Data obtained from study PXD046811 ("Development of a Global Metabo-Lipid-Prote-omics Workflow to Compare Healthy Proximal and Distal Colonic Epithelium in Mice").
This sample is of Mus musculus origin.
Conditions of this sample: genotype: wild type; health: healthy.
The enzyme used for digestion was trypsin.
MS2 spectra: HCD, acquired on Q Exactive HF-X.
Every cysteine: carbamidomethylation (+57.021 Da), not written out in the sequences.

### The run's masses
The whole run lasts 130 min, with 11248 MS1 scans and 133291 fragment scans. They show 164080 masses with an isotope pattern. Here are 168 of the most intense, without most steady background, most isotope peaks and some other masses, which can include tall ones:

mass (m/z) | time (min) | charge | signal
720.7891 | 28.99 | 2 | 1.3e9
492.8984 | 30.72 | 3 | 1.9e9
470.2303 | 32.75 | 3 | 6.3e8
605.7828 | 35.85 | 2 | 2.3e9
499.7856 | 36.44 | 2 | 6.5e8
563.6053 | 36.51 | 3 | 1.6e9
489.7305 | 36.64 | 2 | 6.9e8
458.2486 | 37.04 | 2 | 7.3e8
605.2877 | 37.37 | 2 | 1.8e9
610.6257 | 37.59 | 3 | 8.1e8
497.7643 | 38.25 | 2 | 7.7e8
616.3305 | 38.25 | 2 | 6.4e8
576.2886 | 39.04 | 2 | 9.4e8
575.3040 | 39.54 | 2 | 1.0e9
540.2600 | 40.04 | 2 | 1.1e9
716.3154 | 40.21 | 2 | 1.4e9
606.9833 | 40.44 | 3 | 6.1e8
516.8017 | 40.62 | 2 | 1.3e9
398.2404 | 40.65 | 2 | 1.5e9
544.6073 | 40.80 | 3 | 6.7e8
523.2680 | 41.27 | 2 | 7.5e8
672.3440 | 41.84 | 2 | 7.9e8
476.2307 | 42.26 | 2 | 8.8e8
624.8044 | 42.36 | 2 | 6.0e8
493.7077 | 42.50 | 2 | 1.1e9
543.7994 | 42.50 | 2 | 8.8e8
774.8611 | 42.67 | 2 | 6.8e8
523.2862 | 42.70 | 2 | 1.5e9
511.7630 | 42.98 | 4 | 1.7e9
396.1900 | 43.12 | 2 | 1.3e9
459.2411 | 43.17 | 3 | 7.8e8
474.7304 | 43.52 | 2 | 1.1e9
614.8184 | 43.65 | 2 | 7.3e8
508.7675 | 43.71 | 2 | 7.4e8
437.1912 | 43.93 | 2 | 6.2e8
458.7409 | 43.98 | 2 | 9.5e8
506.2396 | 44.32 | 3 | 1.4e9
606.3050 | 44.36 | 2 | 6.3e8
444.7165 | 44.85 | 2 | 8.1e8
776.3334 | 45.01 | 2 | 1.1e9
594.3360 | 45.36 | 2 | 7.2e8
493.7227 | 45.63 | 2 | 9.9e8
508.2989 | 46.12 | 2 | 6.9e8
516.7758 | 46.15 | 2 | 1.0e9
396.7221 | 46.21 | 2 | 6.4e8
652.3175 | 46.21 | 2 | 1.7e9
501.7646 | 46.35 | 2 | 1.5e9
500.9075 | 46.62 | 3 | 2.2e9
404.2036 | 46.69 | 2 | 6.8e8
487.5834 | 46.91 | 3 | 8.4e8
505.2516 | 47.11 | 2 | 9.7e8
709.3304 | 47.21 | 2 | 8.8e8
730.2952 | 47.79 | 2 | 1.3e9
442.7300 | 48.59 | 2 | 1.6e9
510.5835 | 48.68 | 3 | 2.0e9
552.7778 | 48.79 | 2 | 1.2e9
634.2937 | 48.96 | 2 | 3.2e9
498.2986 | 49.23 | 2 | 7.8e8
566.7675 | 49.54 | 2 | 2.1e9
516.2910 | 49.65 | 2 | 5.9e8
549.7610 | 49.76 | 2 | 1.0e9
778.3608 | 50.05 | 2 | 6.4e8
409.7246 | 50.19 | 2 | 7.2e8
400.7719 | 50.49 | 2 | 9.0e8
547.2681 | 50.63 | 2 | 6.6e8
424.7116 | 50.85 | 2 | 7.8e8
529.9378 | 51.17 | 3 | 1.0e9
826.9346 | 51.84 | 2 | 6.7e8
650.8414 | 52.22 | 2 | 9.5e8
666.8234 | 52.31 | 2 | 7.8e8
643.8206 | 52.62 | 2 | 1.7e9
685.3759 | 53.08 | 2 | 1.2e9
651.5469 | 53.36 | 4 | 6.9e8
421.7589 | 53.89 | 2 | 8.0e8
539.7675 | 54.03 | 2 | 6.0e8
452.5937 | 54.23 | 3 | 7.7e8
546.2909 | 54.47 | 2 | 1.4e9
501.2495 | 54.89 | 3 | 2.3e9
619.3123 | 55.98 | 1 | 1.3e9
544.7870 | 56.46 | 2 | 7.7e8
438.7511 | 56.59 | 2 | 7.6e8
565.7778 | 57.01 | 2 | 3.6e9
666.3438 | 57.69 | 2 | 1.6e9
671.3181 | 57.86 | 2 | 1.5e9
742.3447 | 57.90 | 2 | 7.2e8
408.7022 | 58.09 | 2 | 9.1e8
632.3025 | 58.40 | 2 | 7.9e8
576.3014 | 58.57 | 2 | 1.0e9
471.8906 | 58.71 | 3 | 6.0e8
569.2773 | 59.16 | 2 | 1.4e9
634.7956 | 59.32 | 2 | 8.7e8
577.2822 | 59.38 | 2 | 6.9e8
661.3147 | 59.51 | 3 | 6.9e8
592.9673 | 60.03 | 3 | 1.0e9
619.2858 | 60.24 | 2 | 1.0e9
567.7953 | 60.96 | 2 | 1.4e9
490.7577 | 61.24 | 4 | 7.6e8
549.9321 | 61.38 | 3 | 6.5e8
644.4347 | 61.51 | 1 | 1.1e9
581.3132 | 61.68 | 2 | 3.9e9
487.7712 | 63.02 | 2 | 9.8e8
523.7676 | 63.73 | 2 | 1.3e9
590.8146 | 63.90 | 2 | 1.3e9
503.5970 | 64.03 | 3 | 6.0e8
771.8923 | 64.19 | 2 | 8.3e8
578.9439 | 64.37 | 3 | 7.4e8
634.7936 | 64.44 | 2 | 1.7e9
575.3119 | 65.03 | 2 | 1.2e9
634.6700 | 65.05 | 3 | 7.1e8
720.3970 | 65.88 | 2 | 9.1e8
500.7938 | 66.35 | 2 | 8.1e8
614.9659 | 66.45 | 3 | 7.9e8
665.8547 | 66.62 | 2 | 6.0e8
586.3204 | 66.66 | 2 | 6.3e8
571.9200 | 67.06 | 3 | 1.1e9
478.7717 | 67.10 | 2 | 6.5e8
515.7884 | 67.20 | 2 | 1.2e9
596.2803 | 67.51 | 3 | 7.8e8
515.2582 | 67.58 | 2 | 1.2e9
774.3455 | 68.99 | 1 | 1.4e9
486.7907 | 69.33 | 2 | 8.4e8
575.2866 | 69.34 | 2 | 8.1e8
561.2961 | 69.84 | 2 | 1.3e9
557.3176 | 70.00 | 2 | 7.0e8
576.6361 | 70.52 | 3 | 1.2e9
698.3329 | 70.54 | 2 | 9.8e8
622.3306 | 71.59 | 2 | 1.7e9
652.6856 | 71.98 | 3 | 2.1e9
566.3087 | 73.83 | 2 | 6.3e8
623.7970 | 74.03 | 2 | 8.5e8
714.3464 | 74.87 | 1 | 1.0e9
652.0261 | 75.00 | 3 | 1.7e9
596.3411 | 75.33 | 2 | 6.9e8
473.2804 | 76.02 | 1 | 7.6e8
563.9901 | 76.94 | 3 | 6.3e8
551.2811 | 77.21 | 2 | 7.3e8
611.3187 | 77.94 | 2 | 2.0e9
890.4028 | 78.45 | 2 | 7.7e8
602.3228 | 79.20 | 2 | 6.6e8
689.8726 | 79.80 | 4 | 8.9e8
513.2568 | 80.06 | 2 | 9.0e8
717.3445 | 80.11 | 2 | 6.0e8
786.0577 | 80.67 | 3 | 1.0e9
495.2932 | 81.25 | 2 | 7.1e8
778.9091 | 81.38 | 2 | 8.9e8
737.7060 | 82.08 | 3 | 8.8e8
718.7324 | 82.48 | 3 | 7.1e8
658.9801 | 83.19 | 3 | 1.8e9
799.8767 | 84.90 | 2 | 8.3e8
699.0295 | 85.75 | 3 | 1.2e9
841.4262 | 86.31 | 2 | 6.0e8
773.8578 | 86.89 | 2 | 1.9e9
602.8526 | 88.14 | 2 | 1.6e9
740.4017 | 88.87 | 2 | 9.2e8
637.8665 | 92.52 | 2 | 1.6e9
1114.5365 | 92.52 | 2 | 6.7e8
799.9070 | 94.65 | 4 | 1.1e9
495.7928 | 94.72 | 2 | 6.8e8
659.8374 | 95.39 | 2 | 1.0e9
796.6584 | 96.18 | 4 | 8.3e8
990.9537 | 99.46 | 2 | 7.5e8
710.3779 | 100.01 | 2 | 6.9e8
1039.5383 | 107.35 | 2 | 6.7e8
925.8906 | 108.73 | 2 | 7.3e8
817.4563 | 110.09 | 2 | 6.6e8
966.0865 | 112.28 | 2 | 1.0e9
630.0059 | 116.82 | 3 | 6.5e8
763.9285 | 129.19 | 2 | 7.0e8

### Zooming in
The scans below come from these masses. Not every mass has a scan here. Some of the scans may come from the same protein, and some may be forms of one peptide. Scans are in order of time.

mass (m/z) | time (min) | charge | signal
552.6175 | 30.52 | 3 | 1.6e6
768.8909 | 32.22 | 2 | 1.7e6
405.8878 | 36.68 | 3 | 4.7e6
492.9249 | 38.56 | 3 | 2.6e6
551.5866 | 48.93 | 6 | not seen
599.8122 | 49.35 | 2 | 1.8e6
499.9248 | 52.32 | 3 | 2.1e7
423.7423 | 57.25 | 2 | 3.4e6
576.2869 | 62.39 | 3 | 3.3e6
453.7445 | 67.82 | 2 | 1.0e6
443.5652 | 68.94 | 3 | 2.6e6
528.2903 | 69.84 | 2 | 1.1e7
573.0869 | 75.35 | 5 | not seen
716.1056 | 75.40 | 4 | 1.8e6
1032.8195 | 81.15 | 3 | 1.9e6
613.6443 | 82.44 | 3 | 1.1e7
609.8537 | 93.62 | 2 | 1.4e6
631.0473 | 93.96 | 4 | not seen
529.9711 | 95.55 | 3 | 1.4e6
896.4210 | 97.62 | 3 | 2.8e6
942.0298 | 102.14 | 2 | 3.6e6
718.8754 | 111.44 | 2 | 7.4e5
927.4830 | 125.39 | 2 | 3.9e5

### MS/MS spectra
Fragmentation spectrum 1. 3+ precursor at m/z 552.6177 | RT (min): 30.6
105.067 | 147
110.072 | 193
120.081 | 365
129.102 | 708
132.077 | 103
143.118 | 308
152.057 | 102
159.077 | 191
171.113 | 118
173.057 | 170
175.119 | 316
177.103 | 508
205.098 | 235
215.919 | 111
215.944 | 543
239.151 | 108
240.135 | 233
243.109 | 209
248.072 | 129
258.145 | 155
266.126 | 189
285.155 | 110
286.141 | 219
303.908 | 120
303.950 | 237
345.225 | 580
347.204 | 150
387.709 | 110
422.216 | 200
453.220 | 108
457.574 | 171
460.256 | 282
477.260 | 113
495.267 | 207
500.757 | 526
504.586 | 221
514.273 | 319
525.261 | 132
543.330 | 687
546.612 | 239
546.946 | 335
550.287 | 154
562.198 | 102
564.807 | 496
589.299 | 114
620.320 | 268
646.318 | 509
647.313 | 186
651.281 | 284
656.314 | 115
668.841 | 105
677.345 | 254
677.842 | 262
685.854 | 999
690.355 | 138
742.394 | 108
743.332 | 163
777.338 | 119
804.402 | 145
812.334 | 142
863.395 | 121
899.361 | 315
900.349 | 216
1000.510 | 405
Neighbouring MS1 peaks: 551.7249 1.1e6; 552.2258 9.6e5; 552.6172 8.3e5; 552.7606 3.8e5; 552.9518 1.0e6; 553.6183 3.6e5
What each peak is: 143.118 -> internal GL-CO, 171.113 -> internal GL, 173.057 -> b2+, 175.119 -> y1+, 243.109 -> internal NQ, 258.145 -> a3+, 285.155 -> internal GLN, 286.141 -> b3+, 345.225 -> y3+, 387.709 -> y7++, 457.574 -> y12+++, 460.256 -> y4+, 495.267 -> y13+++, 500.757 -> y9++, 514.273 -> y14+++, 546.612 -> prec-H2O+++, 546.946 -> prec-NH3+++, 564.807 -> y10++, 589.299 -> y5+, 620.320 -> y11-NH3++, 646.318 -> y6+, 647.313 -> b12-H2O++, 656.314 -> b12++, 677.345 -> y12-NH3++, 677.842 -> y12-NH3++ M+1, 685.854 -> y12++, 742.394 -> y13++, 1000.510 -> y9+
Peptide call: DGLNQKPEKGEN(+0.98)GIR [0.99]
Protein: Solute carrier family 15 member 1 (Slc15a1, Q9JIP7)

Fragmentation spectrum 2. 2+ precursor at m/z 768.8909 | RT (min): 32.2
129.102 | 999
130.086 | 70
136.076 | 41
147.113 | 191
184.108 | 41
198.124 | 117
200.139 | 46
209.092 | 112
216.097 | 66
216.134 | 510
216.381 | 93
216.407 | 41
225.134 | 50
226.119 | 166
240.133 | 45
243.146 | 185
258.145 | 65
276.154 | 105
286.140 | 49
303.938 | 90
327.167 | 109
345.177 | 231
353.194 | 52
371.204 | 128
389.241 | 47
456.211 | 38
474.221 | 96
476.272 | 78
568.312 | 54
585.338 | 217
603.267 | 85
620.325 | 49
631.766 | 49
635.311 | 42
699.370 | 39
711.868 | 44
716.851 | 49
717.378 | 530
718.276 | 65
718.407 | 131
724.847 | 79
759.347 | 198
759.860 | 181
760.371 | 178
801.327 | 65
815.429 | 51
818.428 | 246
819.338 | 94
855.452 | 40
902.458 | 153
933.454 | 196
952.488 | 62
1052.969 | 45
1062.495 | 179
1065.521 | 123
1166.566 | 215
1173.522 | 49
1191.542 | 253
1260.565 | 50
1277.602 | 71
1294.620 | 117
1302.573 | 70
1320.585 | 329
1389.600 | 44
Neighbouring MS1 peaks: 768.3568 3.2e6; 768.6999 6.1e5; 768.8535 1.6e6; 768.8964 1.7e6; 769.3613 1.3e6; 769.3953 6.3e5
What each peak is: 129.102 -> y1-H2O+, 130.086 -> y1-NH3+, 136.076 -> imm(Y), 147.113 -> y1+, 225.134 -> b2-H2O+, 226.119 -> b2-NH3+, 243.146 -> b2+, 353.194 -> b3-H2O+, 371.204 -> b3+, 568.312 -> y5-NH3+, 585.338 -> y5+, 635.311 -> b5+, 711.868 -> y12++, 760.371 -> prec-NH3++, 815.429 -> y7+, 902.458 -> y8+, 1065.521 -> y9+, 1166.566 -> y10+, 1260.565 -> b11-NH3+, 1277.602 -> y11-NH3+, 1294.620 -> y11+
Peptide call: NKQTYSTEPNNLK [0.99]
Protein: Large ribosomal subunit protein eL28 (Rpl28, P41105)

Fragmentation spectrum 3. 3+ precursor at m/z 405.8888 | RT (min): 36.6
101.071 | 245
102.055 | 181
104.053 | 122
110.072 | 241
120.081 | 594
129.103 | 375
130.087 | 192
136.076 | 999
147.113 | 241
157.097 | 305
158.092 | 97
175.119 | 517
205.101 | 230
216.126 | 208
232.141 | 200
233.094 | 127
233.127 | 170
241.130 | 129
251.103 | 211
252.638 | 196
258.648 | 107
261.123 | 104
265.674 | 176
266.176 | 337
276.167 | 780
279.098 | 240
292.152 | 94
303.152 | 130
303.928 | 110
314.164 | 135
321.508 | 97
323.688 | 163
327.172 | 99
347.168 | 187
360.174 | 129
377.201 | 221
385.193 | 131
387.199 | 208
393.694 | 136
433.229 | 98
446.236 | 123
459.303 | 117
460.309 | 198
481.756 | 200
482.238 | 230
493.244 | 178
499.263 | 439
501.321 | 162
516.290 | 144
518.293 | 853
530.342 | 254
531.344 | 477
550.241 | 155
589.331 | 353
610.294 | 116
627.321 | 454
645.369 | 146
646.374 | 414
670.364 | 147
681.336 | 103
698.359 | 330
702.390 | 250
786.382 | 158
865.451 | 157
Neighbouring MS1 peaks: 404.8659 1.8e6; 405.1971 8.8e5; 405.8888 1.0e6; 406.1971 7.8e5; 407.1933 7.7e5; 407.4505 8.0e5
What each peak is: 101.071 -> a1+, 102.055 -> imm(E), 158.092 -> y1-NH3+, 175.119 -> y1+, 241.130 -> b4-H2O++, 276.167 -> y2+, 314.164 -> b5++, 387.199 -> y3-H2O+, 482.238 -> b4-NH3+, 499.263 -> b4+, 518.293 -> y4+, 589.331 -> y5+, 610.294 -> b5-NH3+, 627.321 -> b5+, 670.364 -> a6+, 681.336 -> b6-NH3+, 698.359 -> b6+
Peptide call: QRVDQALETR [0.95]
Protein: Integrin alpha-7 (Itga7, Q61738)

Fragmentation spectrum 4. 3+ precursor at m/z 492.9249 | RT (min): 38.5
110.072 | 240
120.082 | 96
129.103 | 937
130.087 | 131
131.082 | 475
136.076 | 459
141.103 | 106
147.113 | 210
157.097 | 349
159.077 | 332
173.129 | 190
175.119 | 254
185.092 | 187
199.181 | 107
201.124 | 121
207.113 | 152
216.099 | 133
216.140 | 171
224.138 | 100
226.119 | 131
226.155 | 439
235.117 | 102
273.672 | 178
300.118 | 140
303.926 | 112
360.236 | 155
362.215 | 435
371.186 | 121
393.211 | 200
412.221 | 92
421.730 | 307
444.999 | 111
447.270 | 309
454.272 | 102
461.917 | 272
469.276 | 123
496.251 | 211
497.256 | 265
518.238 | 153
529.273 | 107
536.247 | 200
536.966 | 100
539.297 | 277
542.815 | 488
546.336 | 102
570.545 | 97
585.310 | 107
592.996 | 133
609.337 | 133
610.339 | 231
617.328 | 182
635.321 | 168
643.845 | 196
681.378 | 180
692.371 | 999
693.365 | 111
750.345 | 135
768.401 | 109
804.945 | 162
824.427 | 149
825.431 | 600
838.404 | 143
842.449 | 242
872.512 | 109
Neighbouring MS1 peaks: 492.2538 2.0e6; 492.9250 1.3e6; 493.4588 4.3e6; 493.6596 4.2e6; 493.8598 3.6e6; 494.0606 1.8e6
What each peak is: 110.072 -> imm(H), 129.103 -> y1-H2O+, 130.087 -> y1-NH3+, 136.076 -> imm(Y), 147.113 -> y1+, 235.117 -> b2+, 421.730 -> y7++, 454.272 -> y4+, 518.238 -> b5-H2O+, 536.247 -> b5+, 635.321 -> b6+, 825.431 -> y7-NH3+, 842.449 -> y7+
Peptide call: HPEATVPQYHAVK [0.90]
Protein: Integrin alpha-7 (Itga7, Q61738)
Apparently also in the isolation window: SAGSALYASR (2+, m/z 491.75): 159.077 -> b2+, 175.119 -> y1+, 216.099 -> b3+, 496.251 -> y4+, 609.337 -> y5+, 824.427 -> y8+

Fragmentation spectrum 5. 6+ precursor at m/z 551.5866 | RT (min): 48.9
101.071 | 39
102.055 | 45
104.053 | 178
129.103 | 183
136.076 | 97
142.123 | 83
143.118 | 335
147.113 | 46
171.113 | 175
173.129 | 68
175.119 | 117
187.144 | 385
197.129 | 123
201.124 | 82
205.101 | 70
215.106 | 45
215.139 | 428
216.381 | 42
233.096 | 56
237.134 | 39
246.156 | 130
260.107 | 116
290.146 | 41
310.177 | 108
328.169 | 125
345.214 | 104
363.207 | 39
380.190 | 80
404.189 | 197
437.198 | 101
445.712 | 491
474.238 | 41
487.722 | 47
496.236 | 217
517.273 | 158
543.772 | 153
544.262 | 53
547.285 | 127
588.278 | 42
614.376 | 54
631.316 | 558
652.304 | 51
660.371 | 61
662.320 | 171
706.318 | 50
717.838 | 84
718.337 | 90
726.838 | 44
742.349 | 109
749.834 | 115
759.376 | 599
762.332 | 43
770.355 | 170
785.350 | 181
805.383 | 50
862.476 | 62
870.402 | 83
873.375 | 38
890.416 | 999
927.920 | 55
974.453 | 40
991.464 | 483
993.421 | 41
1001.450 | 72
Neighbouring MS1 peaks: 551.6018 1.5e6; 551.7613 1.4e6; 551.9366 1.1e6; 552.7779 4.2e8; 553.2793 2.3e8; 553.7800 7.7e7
What each peak is: no ion series assigned
Peptide call: unidentified

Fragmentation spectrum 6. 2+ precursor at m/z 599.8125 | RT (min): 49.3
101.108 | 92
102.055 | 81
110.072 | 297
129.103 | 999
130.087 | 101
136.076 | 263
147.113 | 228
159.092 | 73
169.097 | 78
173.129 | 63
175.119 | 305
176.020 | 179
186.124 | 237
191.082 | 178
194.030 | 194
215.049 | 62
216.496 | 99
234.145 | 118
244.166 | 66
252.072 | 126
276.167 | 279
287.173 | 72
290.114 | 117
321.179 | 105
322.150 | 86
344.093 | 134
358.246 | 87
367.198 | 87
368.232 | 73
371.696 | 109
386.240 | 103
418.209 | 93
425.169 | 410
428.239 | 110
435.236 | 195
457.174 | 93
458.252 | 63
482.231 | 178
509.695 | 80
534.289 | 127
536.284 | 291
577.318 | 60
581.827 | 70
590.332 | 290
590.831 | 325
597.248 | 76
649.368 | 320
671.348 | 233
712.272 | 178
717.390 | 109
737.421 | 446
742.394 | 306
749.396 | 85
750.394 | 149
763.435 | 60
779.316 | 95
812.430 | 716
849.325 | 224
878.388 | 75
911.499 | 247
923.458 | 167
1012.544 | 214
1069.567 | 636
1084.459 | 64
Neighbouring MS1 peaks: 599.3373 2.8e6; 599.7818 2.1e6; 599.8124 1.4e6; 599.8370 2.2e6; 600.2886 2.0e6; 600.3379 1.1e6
Against scan 3, this peptide measures about 17.03 Da lighter. The peaks in common include scan 3's y1+ and y2+. Moved by the same mass: that scan's b4+ to 482.231.
What each peak is: 102.055 -> imm(E), 175.119 -> y1+, 276.167 -> y2+, 482.231 -> b4+, 717.390 -> y6+, 923.458 -> b8+, 1069.567 -> y9-H2O+
Peptide call: (-17.03)-QRVDQALETR [0.90]
Protein: Integrin alpha-7 (Itga7, Q61738)
Apparently also in the isolation window: KGTVYLTPYR (2+, m/z 599.33): 186.124 -> b2+, 287.173 -> b3+, 386.240 -> b4+, 435.236 -> y3+, 536.284 -> y4+, 649.368 -> y5+, 763.435 -> b7+, 812.430 -> y6+, 911.499 -> y7+, 1012.544 -> y8+

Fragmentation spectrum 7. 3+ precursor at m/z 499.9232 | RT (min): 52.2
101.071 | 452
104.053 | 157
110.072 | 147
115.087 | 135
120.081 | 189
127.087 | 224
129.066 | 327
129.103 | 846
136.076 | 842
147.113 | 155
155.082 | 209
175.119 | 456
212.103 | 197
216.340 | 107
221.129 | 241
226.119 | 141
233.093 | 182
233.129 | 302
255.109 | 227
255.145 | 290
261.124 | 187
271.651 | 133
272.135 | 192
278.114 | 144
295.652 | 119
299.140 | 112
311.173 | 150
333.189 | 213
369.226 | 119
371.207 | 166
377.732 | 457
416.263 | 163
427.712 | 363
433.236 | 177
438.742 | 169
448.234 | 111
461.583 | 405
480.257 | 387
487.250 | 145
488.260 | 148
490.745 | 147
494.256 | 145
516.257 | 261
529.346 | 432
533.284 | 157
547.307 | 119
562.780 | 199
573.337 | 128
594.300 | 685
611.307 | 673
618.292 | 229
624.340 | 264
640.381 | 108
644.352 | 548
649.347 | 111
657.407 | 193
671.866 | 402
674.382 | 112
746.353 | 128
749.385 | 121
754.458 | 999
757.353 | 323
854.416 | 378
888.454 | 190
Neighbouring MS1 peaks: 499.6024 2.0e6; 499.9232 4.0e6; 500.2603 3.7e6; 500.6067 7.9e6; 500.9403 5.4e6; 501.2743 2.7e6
What each peak is: 120.081 -> imm(F), 136.076 -> imm(Y), 175.119 -> y1+, 255.109 -> b2-NH3+, 272.135 -> b2+, 333.189 -> y3+, 371.207 -> b6++, 427.712 -> y7++, 461.583 -> y11+++, 480.257 -> y4+, 488.260 -> a4+, 516.257 -> b4+, 594.300 -> y5+, 618.292 -> b10-NH3++, 644.352 -> b5+, 749.385 -> prec++, 854.416 -> y7+
Peptide call: DRPFKPYNFSAR [0.99]
Protein: Phenylalanine--tRNA ligase alpha subunit (Farsa, Q8C0C7)
Apparently also in the isolation window: TKEAGMQPQLQIR (3+, m/z 500.61): 416.263 -> y3+, 487.250 -> b5+, 529.346 -> y4+, 657.407 -> y5+, 746.353 -> b7+, 754.458 -> y6+

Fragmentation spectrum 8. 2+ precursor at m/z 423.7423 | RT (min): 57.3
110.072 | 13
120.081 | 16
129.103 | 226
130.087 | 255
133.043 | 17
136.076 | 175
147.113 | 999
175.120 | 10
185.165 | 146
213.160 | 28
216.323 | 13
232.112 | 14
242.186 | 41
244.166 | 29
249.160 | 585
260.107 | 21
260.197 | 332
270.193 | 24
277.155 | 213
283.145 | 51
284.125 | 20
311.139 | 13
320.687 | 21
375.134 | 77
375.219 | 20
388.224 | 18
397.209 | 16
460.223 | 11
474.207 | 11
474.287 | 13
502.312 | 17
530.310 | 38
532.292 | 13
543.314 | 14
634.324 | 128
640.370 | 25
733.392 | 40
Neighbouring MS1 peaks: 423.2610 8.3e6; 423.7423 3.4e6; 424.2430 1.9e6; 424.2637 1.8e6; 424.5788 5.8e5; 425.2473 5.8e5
What each peak is: 129.103 -> y1-H2O+, 130.087 -> y1-NH3+, 133.043 -> imm(C(cam)), 147.113 -> y1+, 185.165 -> a2+, 213.160 -> b2+, 232.112 -> internal VC-CO, 242.186 -> y2-H2O+, 260.107 -> internal VC, 260.197 -> y2+, 375.134 -> internal CVD, 634.324 -> y5+, 733.392 -> y6+
Peptide call: LVCVDIK [0.99]
Protein: Integrin alpha-7 (Itga7, Q61738)

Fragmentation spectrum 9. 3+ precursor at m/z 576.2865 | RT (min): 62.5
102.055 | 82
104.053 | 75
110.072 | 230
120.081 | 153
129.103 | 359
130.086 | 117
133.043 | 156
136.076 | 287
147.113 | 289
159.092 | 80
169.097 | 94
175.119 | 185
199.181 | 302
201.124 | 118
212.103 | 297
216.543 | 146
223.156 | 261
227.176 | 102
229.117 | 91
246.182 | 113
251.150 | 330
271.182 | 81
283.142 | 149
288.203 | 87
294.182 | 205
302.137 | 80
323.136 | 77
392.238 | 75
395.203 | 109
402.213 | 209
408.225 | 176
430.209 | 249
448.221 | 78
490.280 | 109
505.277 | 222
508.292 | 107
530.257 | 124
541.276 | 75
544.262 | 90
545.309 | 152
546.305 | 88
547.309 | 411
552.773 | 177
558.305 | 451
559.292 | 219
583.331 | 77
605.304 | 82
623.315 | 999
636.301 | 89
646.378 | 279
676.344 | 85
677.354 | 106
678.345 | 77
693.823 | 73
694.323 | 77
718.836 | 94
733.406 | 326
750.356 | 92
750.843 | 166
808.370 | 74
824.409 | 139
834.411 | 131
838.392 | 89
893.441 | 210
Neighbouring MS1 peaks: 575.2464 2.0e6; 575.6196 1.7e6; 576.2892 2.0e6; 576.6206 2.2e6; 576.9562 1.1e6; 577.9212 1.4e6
What each peak is: 110.072 -> imm(H), 129.103 -> y1-H2O+, 130.086 -> y1-NH3+, 133.043 -> imm(C(cam)), 147.113 -> y1+, 223.156 -> a2+, 246.182 -> y2+, 251.150 -> b2+, 302.137 -> internal VSD, 395.203 -> b4+, 490.280 -> b5-H2O+, 508.292 -> b5+, 544.262 -> y10-NH3++, 547.309 -> y5+, 552.773 -> y10++, 605.304 -> b6-H2O+, 623.315 -> b6+, 646.378 -> y6+, 733.406 -> y7+, 834.411 -> b8+, 893.441 -> y8+
Peptide call: HIGSIDPNCSVSDVVK [0.99]
Protein: [Pyruvate dehydrogenase (acetyl-transferring)] kinase isozyme 2, mitochondrial (Pdk2, Q9JK42)

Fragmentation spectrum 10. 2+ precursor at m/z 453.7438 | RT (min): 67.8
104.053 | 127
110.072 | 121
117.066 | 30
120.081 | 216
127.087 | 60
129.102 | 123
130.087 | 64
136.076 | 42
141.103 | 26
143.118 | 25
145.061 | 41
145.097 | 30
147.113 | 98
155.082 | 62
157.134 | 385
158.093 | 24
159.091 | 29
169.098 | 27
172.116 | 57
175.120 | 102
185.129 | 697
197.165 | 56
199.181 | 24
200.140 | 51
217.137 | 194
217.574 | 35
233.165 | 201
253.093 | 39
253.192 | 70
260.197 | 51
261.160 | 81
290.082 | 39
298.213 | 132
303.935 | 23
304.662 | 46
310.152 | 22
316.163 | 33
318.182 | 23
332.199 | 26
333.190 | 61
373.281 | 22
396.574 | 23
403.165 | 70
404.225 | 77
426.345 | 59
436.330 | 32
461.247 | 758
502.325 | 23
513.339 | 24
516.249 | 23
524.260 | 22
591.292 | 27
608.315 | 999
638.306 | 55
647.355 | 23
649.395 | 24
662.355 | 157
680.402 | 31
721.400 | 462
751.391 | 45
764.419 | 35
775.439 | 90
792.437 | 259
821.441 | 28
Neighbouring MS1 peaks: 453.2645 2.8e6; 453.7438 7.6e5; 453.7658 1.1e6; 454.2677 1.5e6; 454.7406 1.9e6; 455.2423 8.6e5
What each peak is: 104.053 -> imm(M), 129.102 -> y1-H2O+, 130.087 -> y1-NH3+, 147.113 -> y1+, 217.137 -> a2+, 260.197 -> y2+, 373.281 -> y3+, 502.325 -> y4+, 662.355 -> y5+, 775.439 -> y6+
Peptide call: MLCEILK [0.90]
Protein: Engulfment and cell motility protein 1 (Elmo1, Q8BPU7)
Apparently also in the isolation window: IAIFGATGR (2+, m/z 453.26): 175.120 -> y1+, 185.129 -> b2+, 298.213 -> b3+, 333.190 -> y3+, 404.225 -> y4+, 461.247 -> y5+, 608.315 -> y6+, 721.400 -> y7+, 792.437 -> y8+

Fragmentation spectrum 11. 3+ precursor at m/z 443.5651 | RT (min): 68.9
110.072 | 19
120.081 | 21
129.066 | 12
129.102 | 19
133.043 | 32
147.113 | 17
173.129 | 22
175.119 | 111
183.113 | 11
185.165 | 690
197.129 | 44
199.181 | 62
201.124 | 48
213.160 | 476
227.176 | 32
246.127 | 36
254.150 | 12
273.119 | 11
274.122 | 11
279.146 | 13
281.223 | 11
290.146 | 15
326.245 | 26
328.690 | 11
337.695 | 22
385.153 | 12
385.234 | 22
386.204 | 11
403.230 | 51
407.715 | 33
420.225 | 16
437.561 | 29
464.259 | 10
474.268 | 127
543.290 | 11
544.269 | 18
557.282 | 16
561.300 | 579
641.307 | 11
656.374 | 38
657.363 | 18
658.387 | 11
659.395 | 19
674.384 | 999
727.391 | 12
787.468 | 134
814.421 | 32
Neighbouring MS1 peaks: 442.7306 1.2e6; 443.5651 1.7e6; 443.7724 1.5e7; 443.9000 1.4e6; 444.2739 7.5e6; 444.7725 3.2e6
What each peak is: 110.072 -> imm(H), 129.102 -> y1-H2O+, 133.043 -> imm(C(cam)), 147.113 -> y1+, 279.146 -> y4++, 385.153 -> b3-NH3+, 407.715 -> y7++, 420.225 -> y3+, 437.561 -> prec-H2O+++, 464.259 -> y8++, 544.269 -> y9++, 557.282 -> y4+, 641.307 -> b6-H2O+, 727.391 -> y6+, 814.421 -> y7+
Peptide call: QICLSGLHSWK [0.90]
Protein: Carnitine O-palmitoyltransferase 1, liver isoform (Cpt1a, P97742)
Apparently also in the isolation window: VLLSALDR (2+, m/z 443.77): 175.119 -> y1+, 213.160 -> b2+, 290.146 -> y2+, 326.245 -> b3+, 403.230 -> y3+, 474.268 -> y4+, 561.300 -> y5+, 674.384 -> y6+, 787.468 -> y7+

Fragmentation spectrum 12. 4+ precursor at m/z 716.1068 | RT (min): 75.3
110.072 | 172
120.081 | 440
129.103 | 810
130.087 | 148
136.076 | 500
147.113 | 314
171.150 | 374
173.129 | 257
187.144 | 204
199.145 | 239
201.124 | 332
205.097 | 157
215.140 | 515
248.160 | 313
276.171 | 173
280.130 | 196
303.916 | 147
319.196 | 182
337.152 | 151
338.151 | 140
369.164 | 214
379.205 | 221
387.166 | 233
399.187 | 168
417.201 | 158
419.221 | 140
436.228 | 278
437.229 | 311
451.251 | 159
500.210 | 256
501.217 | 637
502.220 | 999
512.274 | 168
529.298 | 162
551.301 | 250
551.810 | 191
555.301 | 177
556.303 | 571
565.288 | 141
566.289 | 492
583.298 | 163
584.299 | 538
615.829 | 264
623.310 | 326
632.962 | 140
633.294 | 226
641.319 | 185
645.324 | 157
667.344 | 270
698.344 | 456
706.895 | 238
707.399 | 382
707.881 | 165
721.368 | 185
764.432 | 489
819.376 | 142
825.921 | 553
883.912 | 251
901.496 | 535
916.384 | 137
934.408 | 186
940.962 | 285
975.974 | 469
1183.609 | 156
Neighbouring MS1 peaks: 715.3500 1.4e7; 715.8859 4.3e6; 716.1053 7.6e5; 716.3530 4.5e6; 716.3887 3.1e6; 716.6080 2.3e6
What each peak is: 110.072 -> imm(H), 120.081 -> imm(F), 129.103 -> y1-H2O+, 130.087 -> y1-NH3+, 136.076 -> imm(Y), 147.113 -> y1+, 276.171 -> b2+, 721.368 -> b6+, 819.376 -> b14-H2O++, 825.921 -> y14++, 940.962 -> y16++
Peptide call: FKPAYNPYTEPSMEVFSYHQGLKK [0.90]
Protein: Phenylalanine--tRNA ligase alpha subunit (Farsa, Q8C0C7)

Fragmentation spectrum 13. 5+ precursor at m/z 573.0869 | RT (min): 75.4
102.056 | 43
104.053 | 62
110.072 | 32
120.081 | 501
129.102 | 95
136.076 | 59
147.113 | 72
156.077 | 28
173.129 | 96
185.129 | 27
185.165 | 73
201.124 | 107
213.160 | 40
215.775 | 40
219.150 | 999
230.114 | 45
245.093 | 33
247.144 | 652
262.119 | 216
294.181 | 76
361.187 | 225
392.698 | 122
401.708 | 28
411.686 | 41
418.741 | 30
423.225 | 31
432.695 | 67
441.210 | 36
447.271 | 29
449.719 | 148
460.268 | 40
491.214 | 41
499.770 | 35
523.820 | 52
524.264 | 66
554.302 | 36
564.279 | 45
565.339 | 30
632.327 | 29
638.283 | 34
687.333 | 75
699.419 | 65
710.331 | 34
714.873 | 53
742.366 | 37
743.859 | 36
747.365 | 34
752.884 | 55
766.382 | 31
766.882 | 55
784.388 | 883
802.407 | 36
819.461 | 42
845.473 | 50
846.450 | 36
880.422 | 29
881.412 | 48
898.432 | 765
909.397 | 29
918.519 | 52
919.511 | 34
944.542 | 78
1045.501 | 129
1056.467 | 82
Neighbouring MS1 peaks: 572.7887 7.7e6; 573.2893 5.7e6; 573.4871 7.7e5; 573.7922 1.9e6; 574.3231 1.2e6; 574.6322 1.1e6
What each peak is: 102.056 -> imm(E), 104.053 -> imm(M), 110.072 -> imm(H), 120.081 -> imm(F), 129.102 -> y1-H2O+, 136.076 -> imm(Y), 147.113 -> y1+, 361.187 -> b6++, 554.302 -> y9++
Peptide call: FKPAYNPYTEPSMEVFSYHQGLKK [0.60]
Protein: Phenylalanine--tRNA ligase alpha subunit (Farsa, Q8C0C7), if the peptide is right

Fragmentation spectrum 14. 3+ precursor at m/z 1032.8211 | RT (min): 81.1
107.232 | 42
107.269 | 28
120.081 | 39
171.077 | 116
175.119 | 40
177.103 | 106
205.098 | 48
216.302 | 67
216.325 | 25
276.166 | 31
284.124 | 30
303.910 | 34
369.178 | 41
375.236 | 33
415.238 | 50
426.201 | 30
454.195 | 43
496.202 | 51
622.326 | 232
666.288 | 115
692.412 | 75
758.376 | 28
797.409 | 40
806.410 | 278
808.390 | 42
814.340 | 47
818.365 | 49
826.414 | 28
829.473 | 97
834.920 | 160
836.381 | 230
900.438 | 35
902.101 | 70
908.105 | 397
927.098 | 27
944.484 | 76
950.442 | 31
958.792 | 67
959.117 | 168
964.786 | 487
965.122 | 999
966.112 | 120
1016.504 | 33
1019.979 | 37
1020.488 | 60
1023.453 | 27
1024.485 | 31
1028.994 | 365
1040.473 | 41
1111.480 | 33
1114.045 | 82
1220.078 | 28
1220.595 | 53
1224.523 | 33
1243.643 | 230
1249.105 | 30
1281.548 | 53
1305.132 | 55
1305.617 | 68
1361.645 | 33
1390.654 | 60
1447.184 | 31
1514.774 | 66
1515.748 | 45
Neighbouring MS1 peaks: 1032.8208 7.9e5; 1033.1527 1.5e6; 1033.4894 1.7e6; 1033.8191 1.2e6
What each peak is: 120.081 -> imm(F), 175.119 -> y1+, 177.103 -> a2+, 205.098 -> b2+, 276.166 -> y2+, 284.124 -> internal P(+15.99)GP(+15.99), 369.178 -> internal PP(+15.99)GT, 375.236 -> y3+, 415.238 -> y7++, 454.195 -> internal P(+15.99)GP(+15.99)P(+15.99)G, 496.202 -> internal P(+15.99)P(+15.99)GPD, 622.326 -> y11++, 692.412 -> y6+, 797.409 -> y15-H2O++, 806.410 -> y15++, 826.414 -> y16-NH3++, 829.473 -> y7+, 834.920 -> y16++, 900.438 -> y17++, 944.484 -> y8+, 964.786 -> y29+++, 965.122 -> y29+++ M+1, 1019.979 -> y20-H2O++, 1020.488 -> y20-NH3++, 1028.994 -> y20++, 1040.473 -> b11+, 1114.045 -> y22++, 1220.078 -> y24++, 1243.643 -> y11+, 1305.132 -> y26++, 1361.645 -> y27++, 1514.774 -> y14+
Peptide call: GFP(+15.99)GP(+15.99)P(+15.99)GPDGLP(+15.99)GSMGPP(+15.99)GTP(+15.99)SVDHGFLVTR [0.65]
Protein: Collagen alpha-1(IV) chain (Col4a1, P02463), if the peptide is right

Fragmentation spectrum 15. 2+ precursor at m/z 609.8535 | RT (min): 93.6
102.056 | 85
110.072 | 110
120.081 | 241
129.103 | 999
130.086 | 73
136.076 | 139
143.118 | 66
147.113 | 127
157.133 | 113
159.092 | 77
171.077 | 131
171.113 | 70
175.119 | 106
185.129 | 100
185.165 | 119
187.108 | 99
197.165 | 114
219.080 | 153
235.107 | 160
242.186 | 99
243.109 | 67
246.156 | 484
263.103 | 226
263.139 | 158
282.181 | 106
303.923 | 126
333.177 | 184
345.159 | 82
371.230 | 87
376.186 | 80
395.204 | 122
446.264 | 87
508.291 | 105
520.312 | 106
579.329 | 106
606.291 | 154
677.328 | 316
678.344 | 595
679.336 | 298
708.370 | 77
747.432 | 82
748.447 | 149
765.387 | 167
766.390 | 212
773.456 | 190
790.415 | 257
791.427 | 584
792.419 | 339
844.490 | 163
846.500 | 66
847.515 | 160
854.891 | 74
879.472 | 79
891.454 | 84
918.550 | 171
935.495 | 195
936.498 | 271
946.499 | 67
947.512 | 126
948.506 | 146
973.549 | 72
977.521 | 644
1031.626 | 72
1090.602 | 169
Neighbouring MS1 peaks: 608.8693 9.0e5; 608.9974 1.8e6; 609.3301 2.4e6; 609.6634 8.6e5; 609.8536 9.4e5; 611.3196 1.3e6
What each peak is: 120.081 -> imm(F), 159.092 -> imm(W), 175.119 -> y1+, 242.186 -> b2+, 246.156 -> y2+, 376.186 -> internal LFD, 973.549 -> b8+, 977.521 -> y8+, 1090.602 -> y9+
Peptide call: KIWLGLFDAR [0.99]
Protein: Arf-GAP domain and FG repeat-containing protein 2 (Agfg2, Q80WC7)
Apparently also in the isolation window: VSHALAEGLGVIACIGEK (3+, m/z 608.66): 147.113 -> y1+, 187.108 -> b2+, 333.177 -> y3+, 395.204 -> b4+, 606.291 -> y5+, 677.328 -> y6+, 708.370 -> b7+, 765.387 -> b8+, 790.415 -> y7+, 935.495 -> b10+, 946.499 -> y9+

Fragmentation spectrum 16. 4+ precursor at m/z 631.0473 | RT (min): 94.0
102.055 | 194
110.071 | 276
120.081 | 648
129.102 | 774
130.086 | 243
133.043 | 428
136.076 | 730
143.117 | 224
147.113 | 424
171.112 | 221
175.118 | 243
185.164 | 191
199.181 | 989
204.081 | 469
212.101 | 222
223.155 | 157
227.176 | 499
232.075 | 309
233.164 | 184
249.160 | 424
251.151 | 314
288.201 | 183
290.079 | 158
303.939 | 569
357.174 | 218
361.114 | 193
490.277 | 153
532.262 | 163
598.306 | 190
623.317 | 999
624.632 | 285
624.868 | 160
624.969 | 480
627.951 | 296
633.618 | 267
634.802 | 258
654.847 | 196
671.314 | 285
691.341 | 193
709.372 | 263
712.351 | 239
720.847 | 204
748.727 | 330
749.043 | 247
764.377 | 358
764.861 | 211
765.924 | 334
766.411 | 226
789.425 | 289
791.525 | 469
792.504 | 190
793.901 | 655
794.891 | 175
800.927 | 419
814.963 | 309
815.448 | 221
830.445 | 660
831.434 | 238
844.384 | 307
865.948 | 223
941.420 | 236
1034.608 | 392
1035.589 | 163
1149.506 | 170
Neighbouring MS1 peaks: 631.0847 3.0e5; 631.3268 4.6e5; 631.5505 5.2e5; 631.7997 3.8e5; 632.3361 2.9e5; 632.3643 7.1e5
Relative to scan 9, this peptide measures about 794.32 Da heavier. Shared peaks include that scan's b2+, b6+ and y1+.
What each peak is: 110.071 -> imm(H), 129.102 -> y1-H2O+, 130.086 -> y1-NH3+, 133.043 -> imm(C(cam)), 136.076 -> imm(Y), 147.113 -> y1+, 223.155 -> a2+, 251.151 -> b2+, 490.277 -> b5-H2O+, 623.317 -> b6+, 633.618 -> y17+++, 671.314 -> y12++, 712.351 -> y13-NH3++, 720.847 -> y13++, 764.377 -> y14++, 844.384 -> y15++, 941.420 -> y17-NH3++
Peptide call: HIGSIDPNCSVSDVVKDAYDMAK [0.90]
Protein: [Pyruvate dehydrogenase (acetyl-transferring)] kinase isozyme 2, mitochondrial (Pdk2, Q9JK42)

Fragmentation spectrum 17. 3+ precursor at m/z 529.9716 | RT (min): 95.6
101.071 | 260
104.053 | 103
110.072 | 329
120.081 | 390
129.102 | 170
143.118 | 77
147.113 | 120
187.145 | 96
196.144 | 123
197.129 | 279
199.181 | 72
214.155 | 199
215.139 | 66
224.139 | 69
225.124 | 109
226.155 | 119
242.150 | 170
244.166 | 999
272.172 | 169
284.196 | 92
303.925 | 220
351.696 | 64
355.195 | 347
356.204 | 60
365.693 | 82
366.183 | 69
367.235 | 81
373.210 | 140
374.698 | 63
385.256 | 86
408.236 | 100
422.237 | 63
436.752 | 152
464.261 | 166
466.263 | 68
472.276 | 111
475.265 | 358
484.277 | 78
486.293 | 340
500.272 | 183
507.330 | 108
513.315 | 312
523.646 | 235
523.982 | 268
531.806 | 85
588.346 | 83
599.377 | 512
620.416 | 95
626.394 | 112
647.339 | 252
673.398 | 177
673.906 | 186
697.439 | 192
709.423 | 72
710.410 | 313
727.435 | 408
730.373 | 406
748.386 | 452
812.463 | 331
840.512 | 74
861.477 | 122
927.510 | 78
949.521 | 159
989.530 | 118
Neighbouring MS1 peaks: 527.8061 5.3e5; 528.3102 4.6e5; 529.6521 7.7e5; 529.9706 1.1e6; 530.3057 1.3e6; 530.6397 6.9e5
What each peak is: 101.071 -> imm(Q), 120.081 -> imm(F), 129.102 -> y1-H2O+, 147.113 -> y1+, 187.145 -> internal TL-CO, 197.129 -> internal TL-H2O, 214.155 -> internal LQ-CO, 215.139 -> internal TL, 226.155 -> y2-H2O+, 242.150 -> internal LQ, 244.166 -> y2+, 355.195 -> y3-H2O+, 365.693 -> b6-H2O++, 366.183 -> b6-NH3++, 373.210 -> y3+, 374.698 -> b6++, 422.237 -> b7-H2O++, 472.276 -> a4+, 484.277 -> internal QLIE, 486.293 -> y4+, 500.272 -> b4+, 599.377 -> y5+, 647.339 -> b5+, 709.423 -> y6-H2O+, 710.410 -> y6-NH3+, 727.435 -> y6+, 730.373 -> b6-H2O+, 748.386 -> b6+, 840.512 -> y7+, 861.477 -> b7+, 989.530 -> b8+
Peptide call: KEELFTLQLIEPK [0.99]
Protein: PDZ domain-containing protein GIPC2 (Gipc2, Q9Z2H7)

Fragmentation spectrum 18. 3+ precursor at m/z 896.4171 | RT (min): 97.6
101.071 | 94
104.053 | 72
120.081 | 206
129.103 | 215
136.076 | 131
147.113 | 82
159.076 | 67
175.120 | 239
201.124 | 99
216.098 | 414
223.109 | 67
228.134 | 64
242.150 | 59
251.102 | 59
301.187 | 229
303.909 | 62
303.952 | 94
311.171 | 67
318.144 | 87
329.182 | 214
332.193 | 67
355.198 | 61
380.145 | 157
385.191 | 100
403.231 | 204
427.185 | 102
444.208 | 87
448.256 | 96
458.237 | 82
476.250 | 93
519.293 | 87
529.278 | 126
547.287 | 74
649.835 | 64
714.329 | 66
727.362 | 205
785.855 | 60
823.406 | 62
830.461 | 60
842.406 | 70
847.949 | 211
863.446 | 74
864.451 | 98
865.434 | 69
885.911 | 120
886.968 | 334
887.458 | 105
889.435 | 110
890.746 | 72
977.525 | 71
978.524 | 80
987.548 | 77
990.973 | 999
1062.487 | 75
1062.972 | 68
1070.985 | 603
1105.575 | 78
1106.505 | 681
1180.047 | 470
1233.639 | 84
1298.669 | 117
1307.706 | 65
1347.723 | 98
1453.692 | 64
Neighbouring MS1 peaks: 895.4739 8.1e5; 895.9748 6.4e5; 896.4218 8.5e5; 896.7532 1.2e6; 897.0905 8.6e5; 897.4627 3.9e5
What each peak is: 120.081 -> imm(F), 136.076 -> imm(Y), 159.076 -> b2+, 175.120 -> y1+, 201.124 -> internal LS, 216.098 -> b3+, 228.134 -> internal GGL, 301.187 -> a4+, 311.171 -> b4-H2O+, 329.182 -> b4+, 403.231 -> y3+, 448.256 -> a5+, 458.237 -> b5-H2O+, 476.250 -> b5+, 519.293 -> a6+, 529.278 -> b6-H2O+, 547.287 -> b6+, 785.855 -> y12++, 885.911 -> y14++, 890.746 -> prec-NH3+++, 990.973 -> y16++, 1062.487 -> y17-NH3++, 1070.985 -> y17++, 1106.505 -> y18++, 1180.047 -> y19++
Peptide call: TGGLFACPLSLEETDCYRVDIDR [0.90]
Protein: Integrin alpha-7 (Itga7, Q61738)

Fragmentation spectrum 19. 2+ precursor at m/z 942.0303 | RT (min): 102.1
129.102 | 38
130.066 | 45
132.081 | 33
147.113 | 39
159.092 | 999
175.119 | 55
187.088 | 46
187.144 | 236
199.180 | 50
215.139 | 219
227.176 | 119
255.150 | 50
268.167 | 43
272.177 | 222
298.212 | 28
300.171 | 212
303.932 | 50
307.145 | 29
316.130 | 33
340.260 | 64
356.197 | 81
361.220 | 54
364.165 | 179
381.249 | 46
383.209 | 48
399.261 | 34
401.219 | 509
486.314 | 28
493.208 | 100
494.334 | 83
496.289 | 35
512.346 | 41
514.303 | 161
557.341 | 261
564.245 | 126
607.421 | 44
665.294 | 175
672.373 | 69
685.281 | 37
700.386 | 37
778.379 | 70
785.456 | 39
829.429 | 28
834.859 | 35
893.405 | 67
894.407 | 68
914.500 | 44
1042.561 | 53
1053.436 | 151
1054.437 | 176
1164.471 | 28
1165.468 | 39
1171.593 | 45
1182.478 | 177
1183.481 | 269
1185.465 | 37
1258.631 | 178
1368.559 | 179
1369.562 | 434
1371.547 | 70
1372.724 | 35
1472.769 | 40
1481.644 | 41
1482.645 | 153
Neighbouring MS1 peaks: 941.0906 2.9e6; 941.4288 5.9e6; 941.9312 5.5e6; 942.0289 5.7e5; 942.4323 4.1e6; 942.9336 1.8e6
What each peak is: 175.119 -> y1+, 199.180 -> a2+, 227.176 -> b2+, 340.260 -> b3+, 361.220 -> y3+, 494.334 -> b5-H2O+, 512.346 -> b5+, 557.341 -> y5+, 607.421 -> b6-H2O+, 672.373 -> y6+, 785.456 -> y7+, 914.500 -> y8+, 1042.561 -> y9+, 1171.593 -> y10+, 1258.631 -> y11+, 1472.769 -> y13+
Peptide call: LLLATISEQELDPVSVR [0.99]
Protein: Integrin alpha-7 (Itga7, Q61738)
Apparently also in the isolation window: TLWLWECDITAEGCK (2+, m/z 941.43): 147.113 -> y1+, 215.139 -> b2+, 307.145 -> y2+, 364.165 -> y3+, 401.219 -> b3+, 493.208 -> y4+, 514.303 -> b4+, 564.245 -> y5+, 665.294 -> y6+, 700.386 -> b5+, 778.379 -> y7+, 829.429 -> b6+, 893.405 -> y8+, 1053.436 -> y9+, 1182.478 -> y10+, 1368.559 -> y11+, 1481.644 -> y12+

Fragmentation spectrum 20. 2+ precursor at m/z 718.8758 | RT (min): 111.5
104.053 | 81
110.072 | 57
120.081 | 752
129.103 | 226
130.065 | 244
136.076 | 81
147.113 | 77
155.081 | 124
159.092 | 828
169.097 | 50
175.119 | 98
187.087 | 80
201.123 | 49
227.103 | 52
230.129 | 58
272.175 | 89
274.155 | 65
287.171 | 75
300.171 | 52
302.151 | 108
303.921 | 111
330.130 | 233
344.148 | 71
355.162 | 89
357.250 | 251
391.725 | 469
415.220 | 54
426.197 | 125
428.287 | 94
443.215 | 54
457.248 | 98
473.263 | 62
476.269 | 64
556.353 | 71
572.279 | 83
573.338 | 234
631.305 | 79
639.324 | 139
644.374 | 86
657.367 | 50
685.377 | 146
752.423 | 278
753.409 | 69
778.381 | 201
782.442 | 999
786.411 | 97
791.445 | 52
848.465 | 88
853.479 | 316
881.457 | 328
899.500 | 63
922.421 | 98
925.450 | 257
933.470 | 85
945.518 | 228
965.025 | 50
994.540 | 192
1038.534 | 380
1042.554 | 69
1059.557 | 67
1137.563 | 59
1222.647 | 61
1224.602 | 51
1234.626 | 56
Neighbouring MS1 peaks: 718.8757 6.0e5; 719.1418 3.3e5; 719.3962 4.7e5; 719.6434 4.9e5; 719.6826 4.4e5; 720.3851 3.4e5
What each peak is: 104.053 -> imm(M), 136.076 -> imm(Y), 175.119 -> y1+, 330.130 -> b3+, 415.220 -> a4+, 443.215 -> b4+, 476.269 -> y4+, 639.324 -> y5+, 881.457 -> y7+, 994.540 -> y8+, 1222.647 -> y10+
Peptide call: VDDLLELYMGIR [0.99]
Protein: PDZ domain-containing protein GIPC2 (Gipc2, Q9Z2H7)

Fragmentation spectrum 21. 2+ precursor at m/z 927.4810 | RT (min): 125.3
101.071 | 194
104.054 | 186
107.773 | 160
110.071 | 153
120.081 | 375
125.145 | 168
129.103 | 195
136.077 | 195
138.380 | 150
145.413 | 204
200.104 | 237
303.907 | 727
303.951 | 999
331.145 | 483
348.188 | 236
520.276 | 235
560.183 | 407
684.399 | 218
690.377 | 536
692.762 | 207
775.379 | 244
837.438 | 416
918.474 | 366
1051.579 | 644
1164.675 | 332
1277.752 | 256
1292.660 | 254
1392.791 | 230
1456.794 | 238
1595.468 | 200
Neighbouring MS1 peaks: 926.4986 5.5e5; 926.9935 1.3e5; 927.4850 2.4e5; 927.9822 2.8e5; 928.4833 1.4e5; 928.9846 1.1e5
What each peak is: 101.071 -> a1+, 104.054 -> imm(M), 120.081 -> imm(F), 129.103 -> y1-H2O+, 200.104 -> b2+, 331.145 -> b3+, 348.188 -> y3+, 520.276 -> y5+, 560.183 -> b5-NH3+, 690.377 -> y7+, 837.438 -> y8+, 918.474 -> prec-H2O++, 1051.579 -> y10+, 1164.675 -> y11+, 1277.752 -> y12+, 1392.791 -> y13+
Peptide call: QAMMDIITLFGLTANSK [0.99]
Protein: Carnitine O-palmitoyltransferase 1, liver isoform (Cpt1a, P97742)

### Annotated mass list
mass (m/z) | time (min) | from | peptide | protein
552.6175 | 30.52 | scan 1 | DGLNQKPEKGEN(+0.98)GIR | Slc15a1
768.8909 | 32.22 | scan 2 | NKQTYSTEPNNLK | Rpl28
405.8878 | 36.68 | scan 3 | QRVDQALETR | Itga7
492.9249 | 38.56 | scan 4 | HPEATVPQYHAVK | Itga7
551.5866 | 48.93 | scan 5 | no label | -
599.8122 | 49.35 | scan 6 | (-17.03)-QRVDQALETR | Itga7
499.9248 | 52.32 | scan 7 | DRPFKPYNFSAR | Farsa
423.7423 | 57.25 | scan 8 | LVCVDIK | Itga7
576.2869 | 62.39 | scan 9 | HIGSIDPNCSVSDVVK | Pdk2
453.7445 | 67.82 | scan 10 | MLCEILK | Elmo1
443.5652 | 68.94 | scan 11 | QICLSGLHSWK | Cpt1a
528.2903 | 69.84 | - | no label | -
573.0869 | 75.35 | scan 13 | FKPAYNPYTEPSMEVFSYHQGLKK (uncertain) | Farsa, if the peptide is right
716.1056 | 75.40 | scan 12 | FKPAYNPYTEPSMEVFSYHQGLKK | Farsa
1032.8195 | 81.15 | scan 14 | GFP(+15.99)GP(+15.99)P(+15.99)GPDGLP(+15.99)GSMGPP(+15.99)GTP(+15.99)SVDHGFLVTR (uncertain) | Col4a1, if the peptide is right
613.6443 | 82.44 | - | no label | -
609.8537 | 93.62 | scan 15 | KIWLGLFDAR | Agfg2
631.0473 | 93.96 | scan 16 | HIGSIDPNCSVSDVVKDAYDMAK | Pdk2
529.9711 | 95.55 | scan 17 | KEELFTLQLIEPK | Gipc2
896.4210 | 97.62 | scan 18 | TGGLFACPLSLEETDCYRVDIDR | Itga7
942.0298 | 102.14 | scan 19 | LLLATISEQELDPVSVR | Itga7
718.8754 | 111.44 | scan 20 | VDDLLELYMGIR | Gipc2
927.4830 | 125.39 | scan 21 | QAMMDIITLFGLTANSK | Cpt1a

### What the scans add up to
- Scans 3, 4, 6, 8, 18 and 19: 5 peptides of Integrin alpha-7 (Itga7, Q61738). These scans cover residues 88-110, 148-157, 544-550, 826-842 and 1112-1124 of its 1179 residues.
- Scans 7 and 12: 2 peptides of Phenylalanine--tRNA ligase alpha subunit (Farsa, Q8C0C7). These scans cover residues 204-215 and 405-428 of its 508 residues. Scan 13 may belong here too.
- Scans 9 and 16: 2 peptides of [Pyruvate dehydrogenase (acetyl-transferring)] kinase isozyme 2, mitochondrial (Pdk2, Q9JK42). These scans cover residues 187-209 of its 407 residues.
- Scans 11 and 21: 2 peptides of Carnitine O-palmitoyltransferase 1, liver isoform (Cpt1a, P97742). These scans cover residues 30-40 and 756-772 of its 773 residues.
- Scans 17 and 20: 2 peptides of PDZ domain-containing protein GIPC2 (Gipc2, Q9Z2H7). These scans cover residues 187-199 and 250-261 of its 314 residues.